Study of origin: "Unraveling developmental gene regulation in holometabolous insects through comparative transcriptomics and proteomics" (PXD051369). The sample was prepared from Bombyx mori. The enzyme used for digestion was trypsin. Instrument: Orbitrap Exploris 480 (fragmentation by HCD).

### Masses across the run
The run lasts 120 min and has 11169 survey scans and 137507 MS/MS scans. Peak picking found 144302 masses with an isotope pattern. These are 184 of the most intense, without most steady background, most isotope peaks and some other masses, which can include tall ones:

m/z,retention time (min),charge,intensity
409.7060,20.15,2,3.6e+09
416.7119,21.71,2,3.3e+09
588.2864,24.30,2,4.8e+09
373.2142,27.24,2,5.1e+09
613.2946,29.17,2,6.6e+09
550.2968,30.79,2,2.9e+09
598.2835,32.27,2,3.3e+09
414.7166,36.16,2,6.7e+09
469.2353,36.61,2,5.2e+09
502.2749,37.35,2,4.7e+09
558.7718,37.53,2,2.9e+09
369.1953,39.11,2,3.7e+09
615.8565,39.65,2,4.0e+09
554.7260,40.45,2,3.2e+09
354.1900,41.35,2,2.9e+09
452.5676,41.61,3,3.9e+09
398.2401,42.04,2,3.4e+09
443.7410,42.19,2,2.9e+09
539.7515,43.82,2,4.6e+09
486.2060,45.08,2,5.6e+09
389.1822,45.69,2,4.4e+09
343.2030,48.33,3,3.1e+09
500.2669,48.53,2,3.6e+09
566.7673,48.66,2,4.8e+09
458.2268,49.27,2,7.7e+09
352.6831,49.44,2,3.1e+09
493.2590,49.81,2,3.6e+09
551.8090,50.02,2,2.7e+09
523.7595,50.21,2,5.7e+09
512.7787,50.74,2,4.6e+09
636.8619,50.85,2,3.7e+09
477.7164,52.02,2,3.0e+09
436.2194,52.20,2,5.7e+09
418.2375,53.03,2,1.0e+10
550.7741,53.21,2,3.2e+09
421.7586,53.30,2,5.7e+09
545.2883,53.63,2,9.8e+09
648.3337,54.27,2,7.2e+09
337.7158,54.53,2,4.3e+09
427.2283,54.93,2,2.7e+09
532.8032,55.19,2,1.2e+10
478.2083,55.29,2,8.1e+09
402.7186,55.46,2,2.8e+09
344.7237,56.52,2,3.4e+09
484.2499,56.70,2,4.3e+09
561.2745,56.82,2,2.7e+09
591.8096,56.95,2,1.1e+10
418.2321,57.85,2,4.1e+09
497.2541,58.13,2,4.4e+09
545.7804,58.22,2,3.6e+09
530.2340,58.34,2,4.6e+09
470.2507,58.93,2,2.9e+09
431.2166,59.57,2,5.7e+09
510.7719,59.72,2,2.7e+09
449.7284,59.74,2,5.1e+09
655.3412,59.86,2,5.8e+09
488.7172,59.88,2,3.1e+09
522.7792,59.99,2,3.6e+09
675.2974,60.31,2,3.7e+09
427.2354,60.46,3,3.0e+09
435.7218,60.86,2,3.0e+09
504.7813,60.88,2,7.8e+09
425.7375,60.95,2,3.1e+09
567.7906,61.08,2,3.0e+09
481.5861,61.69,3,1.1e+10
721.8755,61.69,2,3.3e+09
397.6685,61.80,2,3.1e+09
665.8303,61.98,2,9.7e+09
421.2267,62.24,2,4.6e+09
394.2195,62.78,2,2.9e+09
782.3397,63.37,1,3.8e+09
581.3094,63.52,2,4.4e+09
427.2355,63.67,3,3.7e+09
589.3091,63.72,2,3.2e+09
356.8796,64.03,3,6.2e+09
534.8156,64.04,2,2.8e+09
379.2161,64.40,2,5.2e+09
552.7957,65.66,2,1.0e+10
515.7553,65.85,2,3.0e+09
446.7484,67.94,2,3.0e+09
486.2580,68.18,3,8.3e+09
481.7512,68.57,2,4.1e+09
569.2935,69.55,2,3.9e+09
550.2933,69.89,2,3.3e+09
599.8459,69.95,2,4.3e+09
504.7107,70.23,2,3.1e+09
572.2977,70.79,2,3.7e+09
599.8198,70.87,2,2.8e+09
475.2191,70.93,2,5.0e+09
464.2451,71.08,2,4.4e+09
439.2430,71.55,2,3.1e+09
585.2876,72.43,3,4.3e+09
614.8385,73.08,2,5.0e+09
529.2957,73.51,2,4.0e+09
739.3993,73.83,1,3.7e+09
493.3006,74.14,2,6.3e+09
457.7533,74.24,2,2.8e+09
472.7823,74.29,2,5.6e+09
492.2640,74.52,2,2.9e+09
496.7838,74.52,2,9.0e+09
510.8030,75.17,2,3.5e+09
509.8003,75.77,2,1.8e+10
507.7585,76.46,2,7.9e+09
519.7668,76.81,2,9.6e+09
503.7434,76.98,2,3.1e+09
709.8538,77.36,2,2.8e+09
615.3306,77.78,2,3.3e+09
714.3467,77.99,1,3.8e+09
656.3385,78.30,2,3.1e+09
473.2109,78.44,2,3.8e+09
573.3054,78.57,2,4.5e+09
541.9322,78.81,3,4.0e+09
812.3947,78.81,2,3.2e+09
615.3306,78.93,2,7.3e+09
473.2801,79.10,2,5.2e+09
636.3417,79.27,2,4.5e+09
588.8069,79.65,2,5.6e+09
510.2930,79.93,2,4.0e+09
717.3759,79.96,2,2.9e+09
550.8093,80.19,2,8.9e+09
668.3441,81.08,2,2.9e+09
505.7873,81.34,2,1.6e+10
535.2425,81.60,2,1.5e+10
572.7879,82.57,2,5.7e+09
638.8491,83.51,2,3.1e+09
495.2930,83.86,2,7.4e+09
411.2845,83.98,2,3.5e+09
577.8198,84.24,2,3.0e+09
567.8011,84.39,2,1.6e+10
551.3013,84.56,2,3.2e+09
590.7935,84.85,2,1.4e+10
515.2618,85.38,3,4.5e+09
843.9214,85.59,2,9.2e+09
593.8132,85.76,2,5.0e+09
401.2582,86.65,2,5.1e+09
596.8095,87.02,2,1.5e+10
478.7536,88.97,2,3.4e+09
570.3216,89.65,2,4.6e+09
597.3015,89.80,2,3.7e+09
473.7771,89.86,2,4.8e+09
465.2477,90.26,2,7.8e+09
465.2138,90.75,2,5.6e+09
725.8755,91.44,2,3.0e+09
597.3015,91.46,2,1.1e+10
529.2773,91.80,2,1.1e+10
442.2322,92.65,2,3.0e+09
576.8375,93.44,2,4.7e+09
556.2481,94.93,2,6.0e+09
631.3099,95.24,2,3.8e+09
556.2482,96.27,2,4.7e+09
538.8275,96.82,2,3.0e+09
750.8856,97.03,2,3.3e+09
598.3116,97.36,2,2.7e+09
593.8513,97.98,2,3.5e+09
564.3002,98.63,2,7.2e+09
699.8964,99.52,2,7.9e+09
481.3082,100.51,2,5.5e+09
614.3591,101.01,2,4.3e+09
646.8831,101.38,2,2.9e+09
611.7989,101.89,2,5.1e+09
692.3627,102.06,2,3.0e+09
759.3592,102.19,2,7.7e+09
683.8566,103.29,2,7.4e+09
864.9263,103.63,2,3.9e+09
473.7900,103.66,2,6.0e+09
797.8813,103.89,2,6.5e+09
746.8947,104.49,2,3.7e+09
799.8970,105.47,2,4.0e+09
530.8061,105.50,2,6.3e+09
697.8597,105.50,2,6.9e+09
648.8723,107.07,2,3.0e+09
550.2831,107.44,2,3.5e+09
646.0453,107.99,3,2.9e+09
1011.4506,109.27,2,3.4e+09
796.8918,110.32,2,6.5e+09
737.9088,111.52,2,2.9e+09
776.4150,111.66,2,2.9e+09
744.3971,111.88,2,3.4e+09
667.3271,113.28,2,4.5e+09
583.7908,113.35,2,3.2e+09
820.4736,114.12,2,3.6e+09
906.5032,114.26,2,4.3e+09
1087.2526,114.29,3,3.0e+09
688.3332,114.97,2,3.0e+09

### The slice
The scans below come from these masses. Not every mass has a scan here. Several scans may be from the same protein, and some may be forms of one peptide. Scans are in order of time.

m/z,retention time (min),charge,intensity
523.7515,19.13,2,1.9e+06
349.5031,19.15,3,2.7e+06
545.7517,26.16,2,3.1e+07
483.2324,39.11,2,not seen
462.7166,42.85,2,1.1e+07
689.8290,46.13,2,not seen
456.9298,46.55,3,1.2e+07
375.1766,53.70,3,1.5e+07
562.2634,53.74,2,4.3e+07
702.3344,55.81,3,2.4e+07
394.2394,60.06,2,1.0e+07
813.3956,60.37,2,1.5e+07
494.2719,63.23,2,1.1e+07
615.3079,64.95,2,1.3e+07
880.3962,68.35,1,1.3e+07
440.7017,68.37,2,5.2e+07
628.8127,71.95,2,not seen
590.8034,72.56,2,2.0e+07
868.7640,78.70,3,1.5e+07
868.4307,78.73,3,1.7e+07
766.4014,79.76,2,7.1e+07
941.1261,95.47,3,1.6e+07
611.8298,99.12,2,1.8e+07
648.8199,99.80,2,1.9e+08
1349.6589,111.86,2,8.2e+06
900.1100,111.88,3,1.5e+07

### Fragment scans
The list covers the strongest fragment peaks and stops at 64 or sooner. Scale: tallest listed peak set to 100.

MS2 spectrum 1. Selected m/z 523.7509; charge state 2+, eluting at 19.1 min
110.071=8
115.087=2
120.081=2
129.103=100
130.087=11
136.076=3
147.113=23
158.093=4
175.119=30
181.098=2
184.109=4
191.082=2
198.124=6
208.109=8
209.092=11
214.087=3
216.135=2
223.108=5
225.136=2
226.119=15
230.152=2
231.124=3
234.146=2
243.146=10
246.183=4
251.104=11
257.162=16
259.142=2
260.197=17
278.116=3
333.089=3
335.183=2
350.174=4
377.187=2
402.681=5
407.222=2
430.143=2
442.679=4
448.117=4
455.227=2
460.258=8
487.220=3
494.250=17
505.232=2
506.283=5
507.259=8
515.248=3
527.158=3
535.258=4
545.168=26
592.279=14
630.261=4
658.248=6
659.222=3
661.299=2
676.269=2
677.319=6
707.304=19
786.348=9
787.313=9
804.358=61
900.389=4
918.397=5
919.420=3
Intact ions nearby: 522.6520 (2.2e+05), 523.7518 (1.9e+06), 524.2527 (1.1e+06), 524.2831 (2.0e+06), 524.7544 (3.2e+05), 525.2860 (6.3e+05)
Interpretation: KNPN(+0.98)GC(+57.02)DIK, 99%
Source protein: Chitin deacetylase 1 (CDA1, H9J9M0)
Peaks accounted for:
147.11	y1
260.20	y2
535.26	y4
592.28	y5
707.30	y6
804.36	y7
402.68	y7^2
918.40	y8
243.15	b2
455.23	b4
787.31	b7
900.39	b8
129.10	y1-H2O
130.09	y1-NH3
786.35	y7-H2O
225.14	b2-H2O
226.12	b2-NH3
333.09	internal N(+0.98)GC(+57.02)
430.14	internal PN(+0.98)GC(+57.02)
448.12	internal N(+0.98)GC(+57.02)D
545.17	internal PN(+0.98)GC(+57.02)D
658.25	internal PN(+0.98)GC(+57.02)DI

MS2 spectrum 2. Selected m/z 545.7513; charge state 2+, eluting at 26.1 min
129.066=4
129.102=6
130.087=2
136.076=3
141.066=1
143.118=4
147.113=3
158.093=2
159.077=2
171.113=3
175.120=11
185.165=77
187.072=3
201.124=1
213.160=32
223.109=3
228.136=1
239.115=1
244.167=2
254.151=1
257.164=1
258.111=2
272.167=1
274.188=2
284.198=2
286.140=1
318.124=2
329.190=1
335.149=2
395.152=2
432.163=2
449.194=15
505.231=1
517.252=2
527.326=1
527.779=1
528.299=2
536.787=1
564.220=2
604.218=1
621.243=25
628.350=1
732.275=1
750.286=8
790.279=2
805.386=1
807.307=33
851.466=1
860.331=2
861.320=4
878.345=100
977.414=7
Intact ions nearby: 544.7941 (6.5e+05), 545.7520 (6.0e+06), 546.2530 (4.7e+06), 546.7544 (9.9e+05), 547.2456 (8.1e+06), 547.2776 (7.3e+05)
Interpretation: LVAGEGDNC(+57.02)R, 99%
Source protein: Chitin deacetylase 1 (CDA1, H9J9M0)
Peaks accounted for:
175.12	y1
335.15	y2
449.19	y3
564.22	y4
621.24	y5
750.29	y6
807.31	y7
878.35	y8
977.41	y9
213.16	b2
284.20	b3
158.09	y1-NH3
318.12	y2-NH3
432.16	y3-NH3
604.22	y5-NH3
732.28	y6-H2O
790.28	y7-NH3
395.15	y7-H2O^2
860.33	y8-H2O
861.32	y8-NH3
185.17	a2
129.07	internal AG
143.12	internal VA-CO
159.08	internal GE-CO
171.11	internal VA
187.07	internal GE
228.14	internal VAG
258.11	internal AGE

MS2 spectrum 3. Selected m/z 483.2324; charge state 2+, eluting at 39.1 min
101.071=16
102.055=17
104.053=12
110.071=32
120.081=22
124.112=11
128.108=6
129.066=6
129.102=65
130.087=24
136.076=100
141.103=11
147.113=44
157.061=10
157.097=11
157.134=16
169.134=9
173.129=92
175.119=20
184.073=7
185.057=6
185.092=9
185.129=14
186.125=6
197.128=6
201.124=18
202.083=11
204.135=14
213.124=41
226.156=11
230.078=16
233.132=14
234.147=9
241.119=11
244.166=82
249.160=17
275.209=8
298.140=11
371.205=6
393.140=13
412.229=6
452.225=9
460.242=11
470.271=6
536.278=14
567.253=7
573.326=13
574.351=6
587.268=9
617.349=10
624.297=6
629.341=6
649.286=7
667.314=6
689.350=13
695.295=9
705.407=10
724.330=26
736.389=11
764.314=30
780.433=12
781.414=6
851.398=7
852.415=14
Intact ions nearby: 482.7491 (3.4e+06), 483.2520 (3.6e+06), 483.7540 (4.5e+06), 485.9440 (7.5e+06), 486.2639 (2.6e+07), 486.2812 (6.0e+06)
Interpretation: NDYITDPK, 99%
Source protein: Gamma-glutamyltransferase (100329145, A0A8R2G9W7)
Peaks accounted for:
147.11	y1
244.17	y2
460.24	y4
573.33	y5
736.39	y6
230.08	b2
393.14	b3
129.10	y1-H2O
130.09	y1-NH3
226.16	y2-H2O
202.08	a2
136.08	imm(Y)

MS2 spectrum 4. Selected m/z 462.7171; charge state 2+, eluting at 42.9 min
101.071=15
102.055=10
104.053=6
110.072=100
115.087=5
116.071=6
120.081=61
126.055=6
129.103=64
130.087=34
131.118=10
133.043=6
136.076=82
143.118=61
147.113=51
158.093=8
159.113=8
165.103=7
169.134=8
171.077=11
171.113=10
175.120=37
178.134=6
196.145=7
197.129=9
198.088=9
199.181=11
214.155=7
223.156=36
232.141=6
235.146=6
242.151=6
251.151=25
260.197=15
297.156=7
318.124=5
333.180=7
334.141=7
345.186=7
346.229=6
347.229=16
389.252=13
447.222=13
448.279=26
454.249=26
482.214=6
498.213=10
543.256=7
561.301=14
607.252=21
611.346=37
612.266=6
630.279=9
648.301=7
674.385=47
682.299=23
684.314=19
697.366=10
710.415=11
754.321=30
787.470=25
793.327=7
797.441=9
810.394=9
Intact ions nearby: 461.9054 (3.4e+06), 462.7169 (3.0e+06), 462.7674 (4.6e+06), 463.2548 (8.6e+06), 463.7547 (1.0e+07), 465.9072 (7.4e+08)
Interpretation: GLFC(+57.02)NGEK, 85%
Source protein: Chitin deacetylase 1 (CDA1, H9J9M0)
Peaks accounted for:
147.11	y1
333.18	y3
447.22	y4
607.25	y5
754.32	y6
171.11	b2
129.10	y1-H2O
130.09	y1-NH3
143.12	a2
102.06	imm(E)
120.08	imm(F)
133.04	imm(C(cam))
Further peaks fit a co-eluting peptide: QSVYTSLK (2+, m/z 463.25): y2 260.20, y3 347.23, y4 448.28, y5 611.35, y7 797.44

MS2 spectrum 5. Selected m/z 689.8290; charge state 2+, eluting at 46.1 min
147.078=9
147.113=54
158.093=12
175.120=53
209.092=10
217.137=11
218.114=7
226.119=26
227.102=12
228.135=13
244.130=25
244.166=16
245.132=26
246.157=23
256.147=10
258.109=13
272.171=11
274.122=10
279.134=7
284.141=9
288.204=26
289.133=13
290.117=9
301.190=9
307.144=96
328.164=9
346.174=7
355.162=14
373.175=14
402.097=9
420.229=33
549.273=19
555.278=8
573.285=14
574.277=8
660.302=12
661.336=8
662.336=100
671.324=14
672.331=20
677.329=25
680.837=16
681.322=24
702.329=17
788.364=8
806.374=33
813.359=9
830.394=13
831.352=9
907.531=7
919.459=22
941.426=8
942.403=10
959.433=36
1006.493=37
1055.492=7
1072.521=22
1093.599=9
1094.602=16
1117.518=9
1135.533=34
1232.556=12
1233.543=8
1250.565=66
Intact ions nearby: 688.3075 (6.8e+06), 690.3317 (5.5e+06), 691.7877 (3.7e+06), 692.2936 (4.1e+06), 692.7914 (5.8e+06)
Interpretation: KDESLEQELC(+57.02)K, 99%
Source protein: Chitin deacetylase 1 (CDA1, H9J9M0)
Peaks accounted for:
147.11	y1
307.14	y2
420.23	y3
549.27	y4
677.33	y5
806.37	y6
919.46	y7
1006.49	y8
1135.53	y9
1250.57	y10
244.13	b2
373.18	b3
573.29	b5
702.33	b6
830.39	b7
959.43	b8
1072.52	b9
1232.56	b10
289.13	y2-H2O
290.12	y2-NH3
660.30	y5-NH3
788.36	y6-H2O
1117.52	y9-H2O
1233.54	y10-NH3
226.12	b2-H2O
227.10	b2-NH3
355.16	b3-H2O
555.28	b5-H2O
813.36	b7-NH3
941.43	b8-H2O
942.40	b8-NH3
1055.49	b9-NH3
681.32	p-NH3^2
258.11	internal EQ
274.12	internal LC(+57.02)

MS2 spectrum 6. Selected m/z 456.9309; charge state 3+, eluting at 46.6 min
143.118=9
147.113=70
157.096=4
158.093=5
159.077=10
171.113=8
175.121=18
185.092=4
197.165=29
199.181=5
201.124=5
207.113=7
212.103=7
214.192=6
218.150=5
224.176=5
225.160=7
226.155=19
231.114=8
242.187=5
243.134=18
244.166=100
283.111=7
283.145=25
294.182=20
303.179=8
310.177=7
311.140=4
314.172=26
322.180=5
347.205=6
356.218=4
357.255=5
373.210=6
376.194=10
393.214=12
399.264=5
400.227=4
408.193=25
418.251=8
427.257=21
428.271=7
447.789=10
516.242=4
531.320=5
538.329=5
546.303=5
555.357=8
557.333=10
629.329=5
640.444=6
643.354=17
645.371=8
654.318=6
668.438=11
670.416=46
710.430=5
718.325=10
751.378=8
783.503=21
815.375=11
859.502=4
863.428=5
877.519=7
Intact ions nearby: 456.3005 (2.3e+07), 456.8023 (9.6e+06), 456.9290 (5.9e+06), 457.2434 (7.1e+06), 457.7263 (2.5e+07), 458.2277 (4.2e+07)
Interpretation: KPFHTLNLATAR, 90%
Source protein: Gamma-glutamyltransferase (100329145, A0A8R2G9W7)
Peaks accounted for:
175.12	y1
347.21	y3
531.32	y5
645.37	y6
859.50	y8
226.16	b2
158.09	y1-NH3
400.23	y4-H2O
Further peaks fit a co-eluting peptide: KIIEALPK (2+, m/z 456.30): y1 147.11, b2 242.19, y2 244.17, y5 557.33, b6 668.44, y6 670.42, y7 783.50

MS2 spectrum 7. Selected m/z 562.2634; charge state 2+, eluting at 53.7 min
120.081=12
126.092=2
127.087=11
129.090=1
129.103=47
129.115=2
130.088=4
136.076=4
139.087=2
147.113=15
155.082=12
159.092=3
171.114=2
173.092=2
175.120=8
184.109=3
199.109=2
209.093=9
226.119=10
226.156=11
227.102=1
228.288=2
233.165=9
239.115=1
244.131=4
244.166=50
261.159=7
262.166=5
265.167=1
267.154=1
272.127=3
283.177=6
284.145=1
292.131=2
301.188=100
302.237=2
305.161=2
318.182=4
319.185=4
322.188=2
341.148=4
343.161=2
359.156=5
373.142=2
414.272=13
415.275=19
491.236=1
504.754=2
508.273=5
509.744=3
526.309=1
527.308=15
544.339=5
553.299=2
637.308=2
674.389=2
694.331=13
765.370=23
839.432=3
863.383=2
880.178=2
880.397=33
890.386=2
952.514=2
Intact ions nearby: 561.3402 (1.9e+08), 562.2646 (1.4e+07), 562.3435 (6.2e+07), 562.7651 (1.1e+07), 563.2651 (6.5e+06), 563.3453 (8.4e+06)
Interpretation: DKDAGEWFR, 99%
Source protein: Chitin deacetylase 1 (CDA1, H9J9M0)
Peaks accounted for:
175.12	y1
322.19	y2
508.27	y3
637.31	y4
694.33	y5
765.37	y6
880.40	y7
504.75	y8^2
244.13	b2
359.16	b3
305.16	y2-NH3
491.24	y3-NH3
863.38	y7-NH3
226.12	b2-H2O
227.10	b2-NH3
341.15	b3-H2O
120.08	imm(F)
129.12	imm(R)
159.09	imm(W)

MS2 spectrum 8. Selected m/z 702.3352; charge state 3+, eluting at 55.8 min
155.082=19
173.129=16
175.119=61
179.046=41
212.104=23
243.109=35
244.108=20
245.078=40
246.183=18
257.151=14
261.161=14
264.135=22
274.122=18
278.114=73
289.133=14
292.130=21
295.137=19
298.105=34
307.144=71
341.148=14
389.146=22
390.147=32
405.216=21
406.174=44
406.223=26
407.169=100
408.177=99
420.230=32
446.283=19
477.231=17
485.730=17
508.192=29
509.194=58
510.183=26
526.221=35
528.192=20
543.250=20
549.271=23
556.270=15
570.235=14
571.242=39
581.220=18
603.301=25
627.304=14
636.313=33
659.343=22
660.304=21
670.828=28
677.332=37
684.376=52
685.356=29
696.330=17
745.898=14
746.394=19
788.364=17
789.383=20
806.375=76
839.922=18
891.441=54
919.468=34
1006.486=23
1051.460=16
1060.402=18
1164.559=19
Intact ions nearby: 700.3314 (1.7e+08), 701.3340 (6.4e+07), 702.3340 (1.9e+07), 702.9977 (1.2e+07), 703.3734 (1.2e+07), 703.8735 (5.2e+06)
Against scan 5, the neutral mass is about 726.34 Da heavier. Recurring here: that scan's y2, y3, y4, y5, y6, y7 and y8.
Interpretation: (-17.03)-QADETAKKDESLEQELC(+57.02)K, 90%
Source protein: Chitin deacetylase 1 (CDA1, H9J9M0)
Peaks accounted for:
307.14	y2
420.23	y3
549.27	y4
677.33	y5
806.38	y6
919.47	y7
1006.49	y8
839.92	y14^2
603.30	y15^3
298.11	b3
528.19	b5
485.73	b9^2
289.13	y2-H2O
660.30	y5-NH3
788.36	y6-H2O
510.18	b5-H2O
581.22	b6-H2O
155.08	a2
696.33	p-H2O^3

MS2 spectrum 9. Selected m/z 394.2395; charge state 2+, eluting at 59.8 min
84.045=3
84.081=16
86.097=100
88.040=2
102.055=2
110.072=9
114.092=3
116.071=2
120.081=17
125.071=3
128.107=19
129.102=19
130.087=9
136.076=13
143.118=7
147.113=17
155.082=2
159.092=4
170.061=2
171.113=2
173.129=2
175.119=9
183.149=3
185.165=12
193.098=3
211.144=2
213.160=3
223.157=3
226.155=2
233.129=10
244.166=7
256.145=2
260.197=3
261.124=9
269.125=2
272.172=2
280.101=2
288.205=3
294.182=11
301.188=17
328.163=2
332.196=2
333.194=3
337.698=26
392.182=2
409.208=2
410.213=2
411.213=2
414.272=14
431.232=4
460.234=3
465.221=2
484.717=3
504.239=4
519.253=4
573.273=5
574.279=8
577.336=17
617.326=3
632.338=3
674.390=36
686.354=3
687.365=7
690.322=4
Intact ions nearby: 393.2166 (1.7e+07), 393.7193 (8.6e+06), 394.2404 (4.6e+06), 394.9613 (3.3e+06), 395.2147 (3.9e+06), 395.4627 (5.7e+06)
Interpretation: IPYLGPK, 85%; or IPYIGPK, 15%
The I/L forms fit the peaks equally well.
Source protein: Gamma-glutamyltransferase (100329145, A0A8R2G9W7)
Peaks accounted for (first sequence):
147.11	y1
244.17	y2
301.19	y3
414.27	y4
577.34	y5
674.39	y6
337.70	y6^2
211.14	b2
129.10	y1-H2O
130.09	y1-NH3
226.16	y2-H2O
183.15	a2
143.12	internal LG-CO
155.08	internal GP
171.11	internal LG
233.13	internal PY-CO
261.12	internal PY
431.23	internal PYLG
84.08	imm(K-NH3)
86.10	imm(L/I)
136.08	imm(Y)

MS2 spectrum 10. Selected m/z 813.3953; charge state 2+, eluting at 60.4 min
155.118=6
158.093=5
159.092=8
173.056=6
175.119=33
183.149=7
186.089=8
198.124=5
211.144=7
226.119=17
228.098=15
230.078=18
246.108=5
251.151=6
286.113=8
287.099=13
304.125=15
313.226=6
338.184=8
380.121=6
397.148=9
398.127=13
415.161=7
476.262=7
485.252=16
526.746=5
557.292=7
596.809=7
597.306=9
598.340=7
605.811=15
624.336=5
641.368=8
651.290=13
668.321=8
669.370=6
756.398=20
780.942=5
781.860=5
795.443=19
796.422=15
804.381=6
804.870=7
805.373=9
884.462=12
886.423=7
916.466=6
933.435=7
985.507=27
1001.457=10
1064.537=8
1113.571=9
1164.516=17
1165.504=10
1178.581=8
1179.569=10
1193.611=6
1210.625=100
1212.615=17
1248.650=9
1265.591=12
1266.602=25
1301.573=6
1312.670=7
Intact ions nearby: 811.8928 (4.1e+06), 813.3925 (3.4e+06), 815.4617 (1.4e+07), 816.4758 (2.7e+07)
Interpretation: GGDGQPQTQSAIFYR as its M+1 isotope, 99%
Source protein: Gamma-glutamyltransferase (100329145, A0A8R2G9W7)
Peaks accounted for:
175.12	y1
338.18	y2
485.25	y3
598.34	y4
669.37	y5
756.40	y6
884.46	y7
985.51	y8
1113.57	y9
557.29	y9^2
1210.63	y10
605.81	y10^2
230.08	b3
287.10	b4
415.16	b5
158.09	y1-NH3
1193.61	y10-NH3
596.81	y10-H2O^2
597.31	y10-NH3^2
397.15	b5-H2O
398.13	b5-NH3
804.38	p-NH3^2
173.06	internal GD
186.09	internal GQ
198.12	internal QP-CO
226.12	internal QP

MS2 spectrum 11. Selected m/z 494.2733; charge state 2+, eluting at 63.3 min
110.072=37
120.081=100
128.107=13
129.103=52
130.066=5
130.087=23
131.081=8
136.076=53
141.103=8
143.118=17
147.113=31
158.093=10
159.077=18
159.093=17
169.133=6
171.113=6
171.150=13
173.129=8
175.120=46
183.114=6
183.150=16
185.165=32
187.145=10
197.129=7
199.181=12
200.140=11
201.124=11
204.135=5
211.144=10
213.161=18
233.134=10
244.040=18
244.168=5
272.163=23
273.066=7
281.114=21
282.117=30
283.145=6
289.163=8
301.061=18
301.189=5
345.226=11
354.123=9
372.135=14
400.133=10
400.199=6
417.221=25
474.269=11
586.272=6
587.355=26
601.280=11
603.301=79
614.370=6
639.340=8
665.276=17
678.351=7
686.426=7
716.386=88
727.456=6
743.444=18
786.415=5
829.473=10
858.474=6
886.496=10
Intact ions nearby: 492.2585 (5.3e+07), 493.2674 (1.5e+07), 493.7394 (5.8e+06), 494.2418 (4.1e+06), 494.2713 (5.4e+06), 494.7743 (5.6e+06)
Interpretation: TGILWQNR, 99%
Source protein: Gamma-glutamyltransferase (100329145, A0A8R2G9W7)
Peaks accounted for:
175.12	y1
289.16	y2
417.22	y3
603.30	y4
716.39	y5
829.47	y6
886.50	y7
159.08	b2
272.16	b3
158.09	y1-NH3
400.20	y3-NH3
586.27	y4-NH3
131.08	a2
244.17	a3
159.09	imm(W)

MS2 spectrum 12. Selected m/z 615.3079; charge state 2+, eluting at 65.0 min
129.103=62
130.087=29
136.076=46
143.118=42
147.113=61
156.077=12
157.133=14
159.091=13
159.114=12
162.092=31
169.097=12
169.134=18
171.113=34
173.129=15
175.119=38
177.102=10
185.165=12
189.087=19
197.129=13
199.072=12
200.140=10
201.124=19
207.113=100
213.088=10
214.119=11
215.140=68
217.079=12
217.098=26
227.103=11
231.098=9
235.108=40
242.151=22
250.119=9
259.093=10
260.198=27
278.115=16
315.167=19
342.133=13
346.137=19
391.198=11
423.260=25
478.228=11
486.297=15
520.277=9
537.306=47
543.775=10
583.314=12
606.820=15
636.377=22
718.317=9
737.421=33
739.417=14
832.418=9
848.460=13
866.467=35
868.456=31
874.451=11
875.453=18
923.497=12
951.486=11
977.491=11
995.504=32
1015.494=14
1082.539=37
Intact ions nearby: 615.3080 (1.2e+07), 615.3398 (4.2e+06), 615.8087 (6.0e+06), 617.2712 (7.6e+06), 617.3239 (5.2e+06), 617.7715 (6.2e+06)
Interpretation: FSEETVNYLK, 99%
Source protein: Gamma-glutamyltransferase (100329145, A0A8R2G9W7)
Peaks accounted for:
147.11	y1
260.20	y2
423.26	y3
537.31	y4
636.38	y5
737.42	y6
866.47	y7
995.50	y8
1082.54	y9
235.11	b2
129.10	y1-H2O
130.09	y1-NH3
520.28	y4-NH3
848.46	y7-H2O
977.49	y8-H2O
217.10	b2-H2O
346.14	b3-H2O
207.11	a2
173.13	internal TV-CO
201.12	internal TV
213.09	internal ET-H2O
214.12	internal VN
231.10	internal ET
250.12	internal NY-CO
259.09	internal EE
278.12	internal NY
315.17	internal TVN
391.20	internal NYL
478.23	internal TVNY
136.08	imm(Y)

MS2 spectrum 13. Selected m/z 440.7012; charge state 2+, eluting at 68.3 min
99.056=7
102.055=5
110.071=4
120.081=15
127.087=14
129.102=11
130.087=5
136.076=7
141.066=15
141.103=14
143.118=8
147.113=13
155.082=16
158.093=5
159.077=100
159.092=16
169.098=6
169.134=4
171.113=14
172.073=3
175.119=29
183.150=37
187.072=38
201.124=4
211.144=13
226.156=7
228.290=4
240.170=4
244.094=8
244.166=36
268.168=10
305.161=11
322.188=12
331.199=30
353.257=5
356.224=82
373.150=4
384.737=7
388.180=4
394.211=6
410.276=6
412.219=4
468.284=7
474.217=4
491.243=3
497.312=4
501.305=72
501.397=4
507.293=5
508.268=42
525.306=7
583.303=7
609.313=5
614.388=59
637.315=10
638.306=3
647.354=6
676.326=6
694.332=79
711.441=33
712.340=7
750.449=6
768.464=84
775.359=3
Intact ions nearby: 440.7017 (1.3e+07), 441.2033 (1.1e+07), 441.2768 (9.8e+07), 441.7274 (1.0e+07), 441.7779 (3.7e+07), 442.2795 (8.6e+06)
Compared with scan 7, this peptide measures about 243.12 Da lighter. Shared peaks include that scan's y1, y2, y3, y4 and y5.
Interpretation: DAGEWFR, 99%
Source protein: Chitin deacetylase 1 (CDA1, H9J9M0)
Peaks accounted for:
175.12	y1
322.19	y2
508.27	y3
637.32	y4
694.33	y5
187.07	b2
244.09	b3
158.09	y1-NH3
305.16	y2-NH3
491.24	y3-NH3
676.33	y5-H2O
159.08	a2
373.15	internal GEW
102.06	imm(E)
120.08	imm(F)
159.09	imm(W)

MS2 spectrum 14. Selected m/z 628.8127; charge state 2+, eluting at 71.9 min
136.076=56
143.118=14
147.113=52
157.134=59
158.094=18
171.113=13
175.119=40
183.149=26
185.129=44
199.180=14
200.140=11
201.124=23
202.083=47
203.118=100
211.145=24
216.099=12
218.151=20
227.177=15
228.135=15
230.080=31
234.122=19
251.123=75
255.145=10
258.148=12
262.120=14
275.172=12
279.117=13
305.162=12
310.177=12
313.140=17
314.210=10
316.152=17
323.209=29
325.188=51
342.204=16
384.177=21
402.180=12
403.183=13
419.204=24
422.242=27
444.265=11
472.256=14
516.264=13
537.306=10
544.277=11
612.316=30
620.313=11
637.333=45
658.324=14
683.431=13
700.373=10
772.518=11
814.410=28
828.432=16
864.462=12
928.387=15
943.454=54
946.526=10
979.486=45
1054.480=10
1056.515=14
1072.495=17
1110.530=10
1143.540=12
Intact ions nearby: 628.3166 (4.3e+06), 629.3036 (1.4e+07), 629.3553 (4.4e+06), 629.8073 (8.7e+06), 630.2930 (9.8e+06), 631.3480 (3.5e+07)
Interpretation: LAEN(+0.98)GLNSFYK, 99%
Source protein: Gamma-glutamyltransferase (100329145, A0A8R2G9W7)
Peaks accounted for:
147.11	y1
310.18	y2
544.28	y4
658.32	y5
828.43	y7
943.45	y8
1072.50	y9
1143.54	y10
185.13	b2
1110.53	b10
1054.48	y9-H2O
157.13	a2
136.08	imm(Y)

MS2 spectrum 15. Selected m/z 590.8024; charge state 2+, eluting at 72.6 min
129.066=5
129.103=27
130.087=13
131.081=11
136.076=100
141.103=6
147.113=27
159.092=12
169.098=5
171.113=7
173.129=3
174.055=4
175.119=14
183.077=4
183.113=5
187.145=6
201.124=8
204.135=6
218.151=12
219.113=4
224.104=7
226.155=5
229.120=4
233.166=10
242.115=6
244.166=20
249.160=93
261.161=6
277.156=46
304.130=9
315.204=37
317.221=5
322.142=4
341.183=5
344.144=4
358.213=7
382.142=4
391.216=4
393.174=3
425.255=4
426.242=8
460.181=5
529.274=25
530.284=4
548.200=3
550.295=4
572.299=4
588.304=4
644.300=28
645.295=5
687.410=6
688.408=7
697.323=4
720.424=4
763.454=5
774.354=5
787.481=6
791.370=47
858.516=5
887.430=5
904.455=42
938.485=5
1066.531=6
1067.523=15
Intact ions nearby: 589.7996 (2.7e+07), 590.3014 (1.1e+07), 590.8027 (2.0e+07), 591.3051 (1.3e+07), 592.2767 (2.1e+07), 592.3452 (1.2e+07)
Interpretation: IYLFDGNNPK, 99%
Source protein: a variant or close relative of Gamma-glutamyltransferase (100329145, A0A8R2G9W7)
Peaks accounted for:
147.11	y1
244.17	y2
358.21	y3
529.27	y5
644.30	y6
791.37	y7
904.46	y8
1067.52	y9
277.16	b2
129.10	y1-H2O
130.09	y1-NH3
226.16	y2-H2O
341.18	y3-NH3
887.43	y8-NH3
249.16	a2
233.17	internal LF-CO
261.16	internal LF
136.08	imm(Y)

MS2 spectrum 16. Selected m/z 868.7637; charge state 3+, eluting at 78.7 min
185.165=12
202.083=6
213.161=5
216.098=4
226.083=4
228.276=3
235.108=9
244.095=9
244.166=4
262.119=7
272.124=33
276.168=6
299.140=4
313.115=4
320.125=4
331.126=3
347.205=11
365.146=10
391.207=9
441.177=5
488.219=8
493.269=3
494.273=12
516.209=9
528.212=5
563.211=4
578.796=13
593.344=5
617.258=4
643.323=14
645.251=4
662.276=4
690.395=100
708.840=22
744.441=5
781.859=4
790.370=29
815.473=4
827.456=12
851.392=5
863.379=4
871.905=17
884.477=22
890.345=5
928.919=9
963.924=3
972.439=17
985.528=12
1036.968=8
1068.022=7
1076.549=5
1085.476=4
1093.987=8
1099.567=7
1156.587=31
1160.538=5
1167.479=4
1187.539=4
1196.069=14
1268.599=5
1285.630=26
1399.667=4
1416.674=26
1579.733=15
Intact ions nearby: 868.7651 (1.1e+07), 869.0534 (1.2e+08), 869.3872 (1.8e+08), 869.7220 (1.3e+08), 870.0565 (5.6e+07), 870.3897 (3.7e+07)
Interpretation: LVAGEGDNC(+57.02)RDVIQC(+57.02)TASGIQAIR as its M+1 isotope, 90%
Source protein: Chitin deacetylase 1 (CDA1, H9J9M0)
Peaks accounted for:
744.44	y7
815.47	y8
1076.55	y10
1160.54	y21^2
1196.07	y22^2
213.16	b2
1399.67	b13
1187.54	y22-NH3^2
185.17	a2

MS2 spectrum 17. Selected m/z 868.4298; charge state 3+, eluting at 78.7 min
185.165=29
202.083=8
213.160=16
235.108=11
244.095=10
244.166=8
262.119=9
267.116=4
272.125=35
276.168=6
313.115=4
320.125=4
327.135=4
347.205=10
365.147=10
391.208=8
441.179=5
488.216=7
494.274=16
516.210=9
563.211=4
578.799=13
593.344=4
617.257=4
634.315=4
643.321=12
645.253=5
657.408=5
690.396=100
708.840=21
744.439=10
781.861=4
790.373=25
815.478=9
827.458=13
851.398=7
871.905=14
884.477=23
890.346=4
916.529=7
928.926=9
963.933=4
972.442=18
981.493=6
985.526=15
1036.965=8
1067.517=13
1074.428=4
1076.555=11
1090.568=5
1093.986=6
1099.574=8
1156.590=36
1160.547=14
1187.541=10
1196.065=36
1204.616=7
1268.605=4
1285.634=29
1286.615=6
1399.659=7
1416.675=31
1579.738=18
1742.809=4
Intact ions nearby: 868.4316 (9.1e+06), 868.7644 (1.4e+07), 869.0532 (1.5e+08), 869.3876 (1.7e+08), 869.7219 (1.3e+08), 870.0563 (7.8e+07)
Interpretation: LVAGEGDNC(+57.02)RDVIQC(+57.02)TASGIQAIR, 90%
Source protein: Chitin deacetylase 1 (CDA1, H9J9M0)
Peaks accounted for:
657.41	y6
744.44	y7
815.48	y8
916.53	y9
1076.56	y10
1204.62	y11
981.49	y17^2
1067.52	y19^2
1160.55	y21^2
1196.07	y22^2
213.16	b2
1399.66	b13
185.17	a2
244.10	internal GEG

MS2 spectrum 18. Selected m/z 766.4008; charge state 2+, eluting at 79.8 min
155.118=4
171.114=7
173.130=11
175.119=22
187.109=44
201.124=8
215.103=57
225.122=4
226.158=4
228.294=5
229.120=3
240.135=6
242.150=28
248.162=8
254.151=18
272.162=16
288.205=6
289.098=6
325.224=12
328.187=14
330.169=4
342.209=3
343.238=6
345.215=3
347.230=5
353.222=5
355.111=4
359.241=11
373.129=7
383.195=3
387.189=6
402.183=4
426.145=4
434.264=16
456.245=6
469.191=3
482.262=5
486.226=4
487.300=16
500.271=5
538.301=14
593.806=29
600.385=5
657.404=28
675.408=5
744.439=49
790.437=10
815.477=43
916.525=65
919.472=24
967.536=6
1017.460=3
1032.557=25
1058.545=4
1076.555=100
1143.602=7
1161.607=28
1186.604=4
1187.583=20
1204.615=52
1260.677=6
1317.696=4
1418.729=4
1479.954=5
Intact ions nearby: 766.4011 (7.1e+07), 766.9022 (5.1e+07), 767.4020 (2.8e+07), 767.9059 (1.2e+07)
Compared with scan 17, this peptide measures about 1071.48 Da lighter. Recurring here: scan 17's y6, y7, y8, y9, y10 and y11. Moved by the same mass: scan 17's b13 to 328.19 (b3 here).
Interpretation: DVIQC(+57.02)TASGIQAIR, 99%
Source protein: Chitin deacetylase 1 (CDA1, H9J9M0)
Peaks accounted for:
175.12	y1
288.21	y2
359.24	y3
487.30	y4
600.39	y5
657.40	y6
744.44	y7
815.48	y8
916.53	y9
1076.56	y10
1204.62	y11
1317.70	y12
215.10	b2
328.19	b3
456.25	b4
1058.55	y10-H2O
1186.60	y11-H2O
1187.58	y11-NH3
593.81	y11-H2O^2
187.11	a2
242.15	internal IQ
289.10	internal QC(+57.02)
402.18	internal IQC(+57.02)
Further peaks fit a co-eluting peptide: LGTVEIEDQISVTK (2+, m/z 766.41): b2 171.11, y2 248.16, b3 272.16, y3 347.23, y4 434.26, b5 500.27, y6 675.41, y7 790.44, y8 919.47, y9 1032.56, y10 1161.61, y11 1260.68

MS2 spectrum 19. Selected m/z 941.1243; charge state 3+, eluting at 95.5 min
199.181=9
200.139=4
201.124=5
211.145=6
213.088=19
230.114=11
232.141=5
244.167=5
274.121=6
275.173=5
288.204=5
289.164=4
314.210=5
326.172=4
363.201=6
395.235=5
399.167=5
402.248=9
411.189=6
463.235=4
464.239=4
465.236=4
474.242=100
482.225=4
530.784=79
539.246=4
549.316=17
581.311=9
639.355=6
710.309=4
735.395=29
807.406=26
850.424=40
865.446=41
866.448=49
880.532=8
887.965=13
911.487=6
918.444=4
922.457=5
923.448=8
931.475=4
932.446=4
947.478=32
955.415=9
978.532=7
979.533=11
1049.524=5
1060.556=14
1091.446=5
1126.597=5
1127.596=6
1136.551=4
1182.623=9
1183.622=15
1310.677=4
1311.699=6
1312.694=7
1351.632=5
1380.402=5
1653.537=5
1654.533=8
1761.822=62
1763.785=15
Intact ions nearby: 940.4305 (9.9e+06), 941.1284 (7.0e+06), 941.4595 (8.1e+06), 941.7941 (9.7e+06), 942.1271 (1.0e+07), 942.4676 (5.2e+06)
Interpretation: no confident match

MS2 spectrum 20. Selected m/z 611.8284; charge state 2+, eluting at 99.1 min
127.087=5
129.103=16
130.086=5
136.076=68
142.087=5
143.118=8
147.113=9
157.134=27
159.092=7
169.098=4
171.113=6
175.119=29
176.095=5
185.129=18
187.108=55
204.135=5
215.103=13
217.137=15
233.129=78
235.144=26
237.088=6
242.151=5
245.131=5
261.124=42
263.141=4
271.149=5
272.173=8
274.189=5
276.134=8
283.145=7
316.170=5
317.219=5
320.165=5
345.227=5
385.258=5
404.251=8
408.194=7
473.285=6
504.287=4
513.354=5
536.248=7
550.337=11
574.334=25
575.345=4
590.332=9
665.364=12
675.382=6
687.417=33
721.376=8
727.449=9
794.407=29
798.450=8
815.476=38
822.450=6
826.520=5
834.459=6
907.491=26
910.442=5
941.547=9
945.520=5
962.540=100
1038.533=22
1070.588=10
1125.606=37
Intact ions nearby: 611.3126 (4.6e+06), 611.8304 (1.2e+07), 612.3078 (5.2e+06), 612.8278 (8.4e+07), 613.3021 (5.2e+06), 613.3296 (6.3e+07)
Interpretation: ALMLEDLYVR, 99%
Source protein: N-acetyltransferase domain-containing protein (A0A8R2G8H8)
Peaks accounted for:
175.12	y1
274.19	y2
550.34	y4
665.36	y5
794.41	y6
907.49	y7
1038.53	y8
185.13	b2
316.17	b3
157.13	a2
136.08	imm(Y)
Further peaks fit a co-eluting peptide: VYGALMWSLGK (2+, m/z 612.83): y1 147.11, y2 204.14, b2 263.14, y3 317.22, y4 404.25, b5 504.29, y5 590.33, y6 721.38, y7 834.46

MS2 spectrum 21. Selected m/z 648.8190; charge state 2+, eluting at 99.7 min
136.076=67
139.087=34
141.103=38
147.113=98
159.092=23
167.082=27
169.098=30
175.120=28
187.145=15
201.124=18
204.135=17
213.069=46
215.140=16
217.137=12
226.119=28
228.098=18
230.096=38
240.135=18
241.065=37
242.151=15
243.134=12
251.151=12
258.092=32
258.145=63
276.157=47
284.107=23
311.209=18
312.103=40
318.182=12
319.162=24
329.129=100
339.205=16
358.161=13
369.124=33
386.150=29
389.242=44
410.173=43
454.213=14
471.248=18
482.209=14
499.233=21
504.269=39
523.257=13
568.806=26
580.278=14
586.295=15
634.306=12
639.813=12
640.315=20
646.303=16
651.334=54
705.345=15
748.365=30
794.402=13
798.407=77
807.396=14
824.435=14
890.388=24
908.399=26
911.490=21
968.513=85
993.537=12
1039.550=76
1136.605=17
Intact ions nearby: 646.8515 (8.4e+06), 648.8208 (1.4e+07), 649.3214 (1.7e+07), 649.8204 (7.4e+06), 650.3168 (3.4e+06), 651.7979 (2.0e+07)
Interpretation: C(+57.02)PAGLFFDIEK, 99%
Source protein: Chitin deacetylase 1 (CDA1, H9J9M0)
Peaks accounted for:
147.11	y1
276.16	y2
389.24	y3
504.27	y4
651.33	y5
798.41	y6
911.49	y7
968.51	y8
1039.55	y9
1136.61	y10
568.81	y10^2
258.09	b2
329.13	b3
386.15	b4
499.23	b5
646.30	b6
908.40	b8
258.15	y2-H2O
634.31	y5-NH3
890.39	b8-H2O
230.10	a2
639.81	p-H2O^2
141.10	internal PA-CO
169.10	internal PA
215.14	internal IE-CO
226.12	internal PAG
242.15	internal AGL
243.13	internal IE
318.18	internal GLF
339.21	internal PAGL
358.16	internal DIE
410.17	internal FFD
523.26	internal LFFD

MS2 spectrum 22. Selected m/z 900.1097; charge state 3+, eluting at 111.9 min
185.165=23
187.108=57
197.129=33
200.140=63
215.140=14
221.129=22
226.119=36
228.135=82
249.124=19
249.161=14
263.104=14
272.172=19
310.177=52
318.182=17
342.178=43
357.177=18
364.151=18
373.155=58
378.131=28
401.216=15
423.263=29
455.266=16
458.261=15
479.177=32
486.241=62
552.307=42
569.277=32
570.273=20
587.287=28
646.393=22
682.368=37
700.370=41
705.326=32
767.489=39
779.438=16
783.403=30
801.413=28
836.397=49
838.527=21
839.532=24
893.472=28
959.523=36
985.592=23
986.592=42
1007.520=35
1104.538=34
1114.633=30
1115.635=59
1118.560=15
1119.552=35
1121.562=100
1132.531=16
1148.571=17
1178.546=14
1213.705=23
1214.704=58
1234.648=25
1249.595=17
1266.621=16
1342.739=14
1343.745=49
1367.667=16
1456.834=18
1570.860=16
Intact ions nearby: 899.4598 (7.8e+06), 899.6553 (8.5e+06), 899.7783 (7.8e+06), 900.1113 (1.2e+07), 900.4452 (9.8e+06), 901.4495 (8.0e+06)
Interpretation: DVPQM(+15.99)ITITFDDAINNNNIELYK as its M+1 isotope, 85%
Source protein: Chitin deacetylase 1 (CDA1, H9J9M0)
Peaks accounted for:
310.18	y2
423.26	y3
552.31	y4
779.44	y6
893.47	y7
1007.52	y8
1121.56	y9
1234.65	y10
1104.54	y9-NH3
187.11	a2
342.18	internal INN
357.18	internal NIE
364.15	internal TFD
373.16	internal PQM(+15.99)
378.13	internal FDD
479.18	internal TFDD
486.24	internal PQM(+15.99)I
587.29	internal PQM(+15.99)IT
700.37	internal PQM(+15.99)ITI

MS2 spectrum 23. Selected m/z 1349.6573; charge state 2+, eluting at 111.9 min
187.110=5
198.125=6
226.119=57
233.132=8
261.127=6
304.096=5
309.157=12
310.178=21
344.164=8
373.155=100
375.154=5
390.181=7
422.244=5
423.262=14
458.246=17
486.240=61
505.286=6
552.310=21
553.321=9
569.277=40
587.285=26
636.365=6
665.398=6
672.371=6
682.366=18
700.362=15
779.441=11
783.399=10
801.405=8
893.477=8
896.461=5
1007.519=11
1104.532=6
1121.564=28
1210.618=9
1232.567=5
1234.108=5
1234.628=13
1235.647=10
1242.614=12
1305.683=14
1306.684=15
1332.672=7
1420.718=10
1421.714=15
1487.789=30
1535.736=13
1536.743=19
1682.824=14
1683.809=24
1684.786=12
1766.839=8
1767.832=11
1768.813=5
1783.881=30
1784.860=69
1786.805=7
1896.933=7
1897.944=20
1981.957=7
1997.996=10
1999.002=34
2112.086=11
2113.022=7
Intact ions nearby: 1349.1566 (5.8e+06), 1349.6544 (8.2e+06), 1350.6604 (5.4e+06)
Interpretation: DVPQM(+15.99)ITITFDDAINNNNIELYK as its M+1 isotope, 90%
Source protein: Chitin deacetylase 1 (CDA1, H9J9M0)
Peaks accounted for:
310.18	y2
423.26	y3
552.31	y4
665.40	y5
779.44	y6
893.48	y7
1007.52	y8
1121.56	y9
1234.63	y10
1305.68	y11
1420.72	y12
1535.74	y13
1682.82	y14
1783.88	y15
1896.93	y16
1998.00	y17
1104.53	y9-NH3
1766.84	y15-NH3
896.46	b8-H2O
187.11	a2
373.16	internal PQM(+15.99)
486.24	internal PQM(+15.99)I
587.29	internal PQM(+15.99)IT
1306.68	y11 13C
1421.71	y12 13C
1536.74	y13 13C
1767.83	y15-NH3 13C
1897.94	y16 13C
1999.00	y17 13C

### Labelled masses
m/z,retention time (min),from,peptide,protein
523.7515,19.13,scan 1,KNPN(+0.98)GC(+57.02)DIK,CDA1
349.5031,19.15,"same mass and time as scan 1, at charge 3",KNPN(+0.98)GC(+57.02)DIK,CDA1
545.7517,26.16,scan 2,LVAGEGDNC(+57.02)R,CDA1
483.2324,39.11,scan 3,NDYITDPK,Gamma-glutamyltransferase (A0A8R2G9W7)
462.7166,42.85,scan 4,GLFC(+57.02)NGEK,CDA1
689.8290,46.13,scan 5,KDESLEQELC(+57.02)K,CDA1
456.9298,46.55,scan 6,KPFHTLNLATAR,Gamma-glutamyltransferase (A0A8R2G9W7)
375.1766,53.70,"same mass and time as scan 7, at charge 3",DKDAGEWFR,CDA1
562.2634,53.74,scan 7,DKDAGEWFR,CDA1
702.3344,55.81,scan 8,(-17.03)-QADETAKKDESLEQELC(+57.02)K,CDA1
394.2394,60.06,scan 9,IPYLGPK,Gamma-glutamyltransferase (A0A8R2G9W7)
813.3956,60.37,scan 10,GGDGQPQTQSAIFYR as its M+1 isotope,Gamma-glutamyltransferase (A0A8R2G9W7)
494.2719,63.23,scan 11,TGILWQNR,Gamma-glutamyltransferase (A0A8R2G9W7)
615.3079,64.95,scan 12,FSEETVNYLK,Gamma-glutamyltransferase (A0A8R2G9W7)
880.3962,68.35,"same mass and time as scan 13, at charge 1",DAGEWFR,CDA1
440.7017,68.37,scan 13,DAGEWFR,CDA1
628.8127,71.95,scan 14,LAEN(+0.98)GLNSFYK,Gamma-glutamyltransferase (A0A8R2G9W7)
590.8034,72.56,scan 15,IYLFDGNNPK,a variant or close relative of Gamma-glutamyltransferase (A0A8R2G9W7)
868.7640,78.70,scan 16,LVAGEGDNC(+57.02)RDVIQC(+57.02)TASGIQAIR as its M+1 isotope,CDA1
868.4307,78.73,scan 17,LVAGEGDNC(+57.02)RDVIQC(+57.02)TASGIQAIR,CDA1
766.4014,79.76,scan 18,DVIQC(+57.02)TASGIQAIR,CDA1
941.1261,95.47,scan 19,no label,-
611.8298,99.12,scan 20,ALMLEDLYVR,N-acetyltransferase domain-containing protein (A0A8R2G8H8)
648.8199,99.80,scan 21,C(+57.02)PAGLFFDIEK,CDA1
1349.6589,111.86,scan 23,DVPQM(+15.99)ITITFDDAINNNNIELYK as its M+1 isotope,CDA1
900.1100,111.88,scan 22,DVPQM(+15.99)ITITFDDAINNNNIELYK as its M+1 isotope,CDA1

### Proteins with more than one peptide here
- Scans 1, 2, 4, 5, 7, 8, 13, 16, 17, 18, 21, 22 and 23: 11 peptides of Chitin deacetylase 1 (CDA1, H9J9M0). These scans cover residues 29-90, 138-145, 195-217 and 225-233 of its 539 residues.
- Scans 3, 6, 9, 10, 11, 12, 14 and 15: 8 peptides of Gamma-glutamyltransferase (100329145, A0A8R2G9W7) or of its close relatives.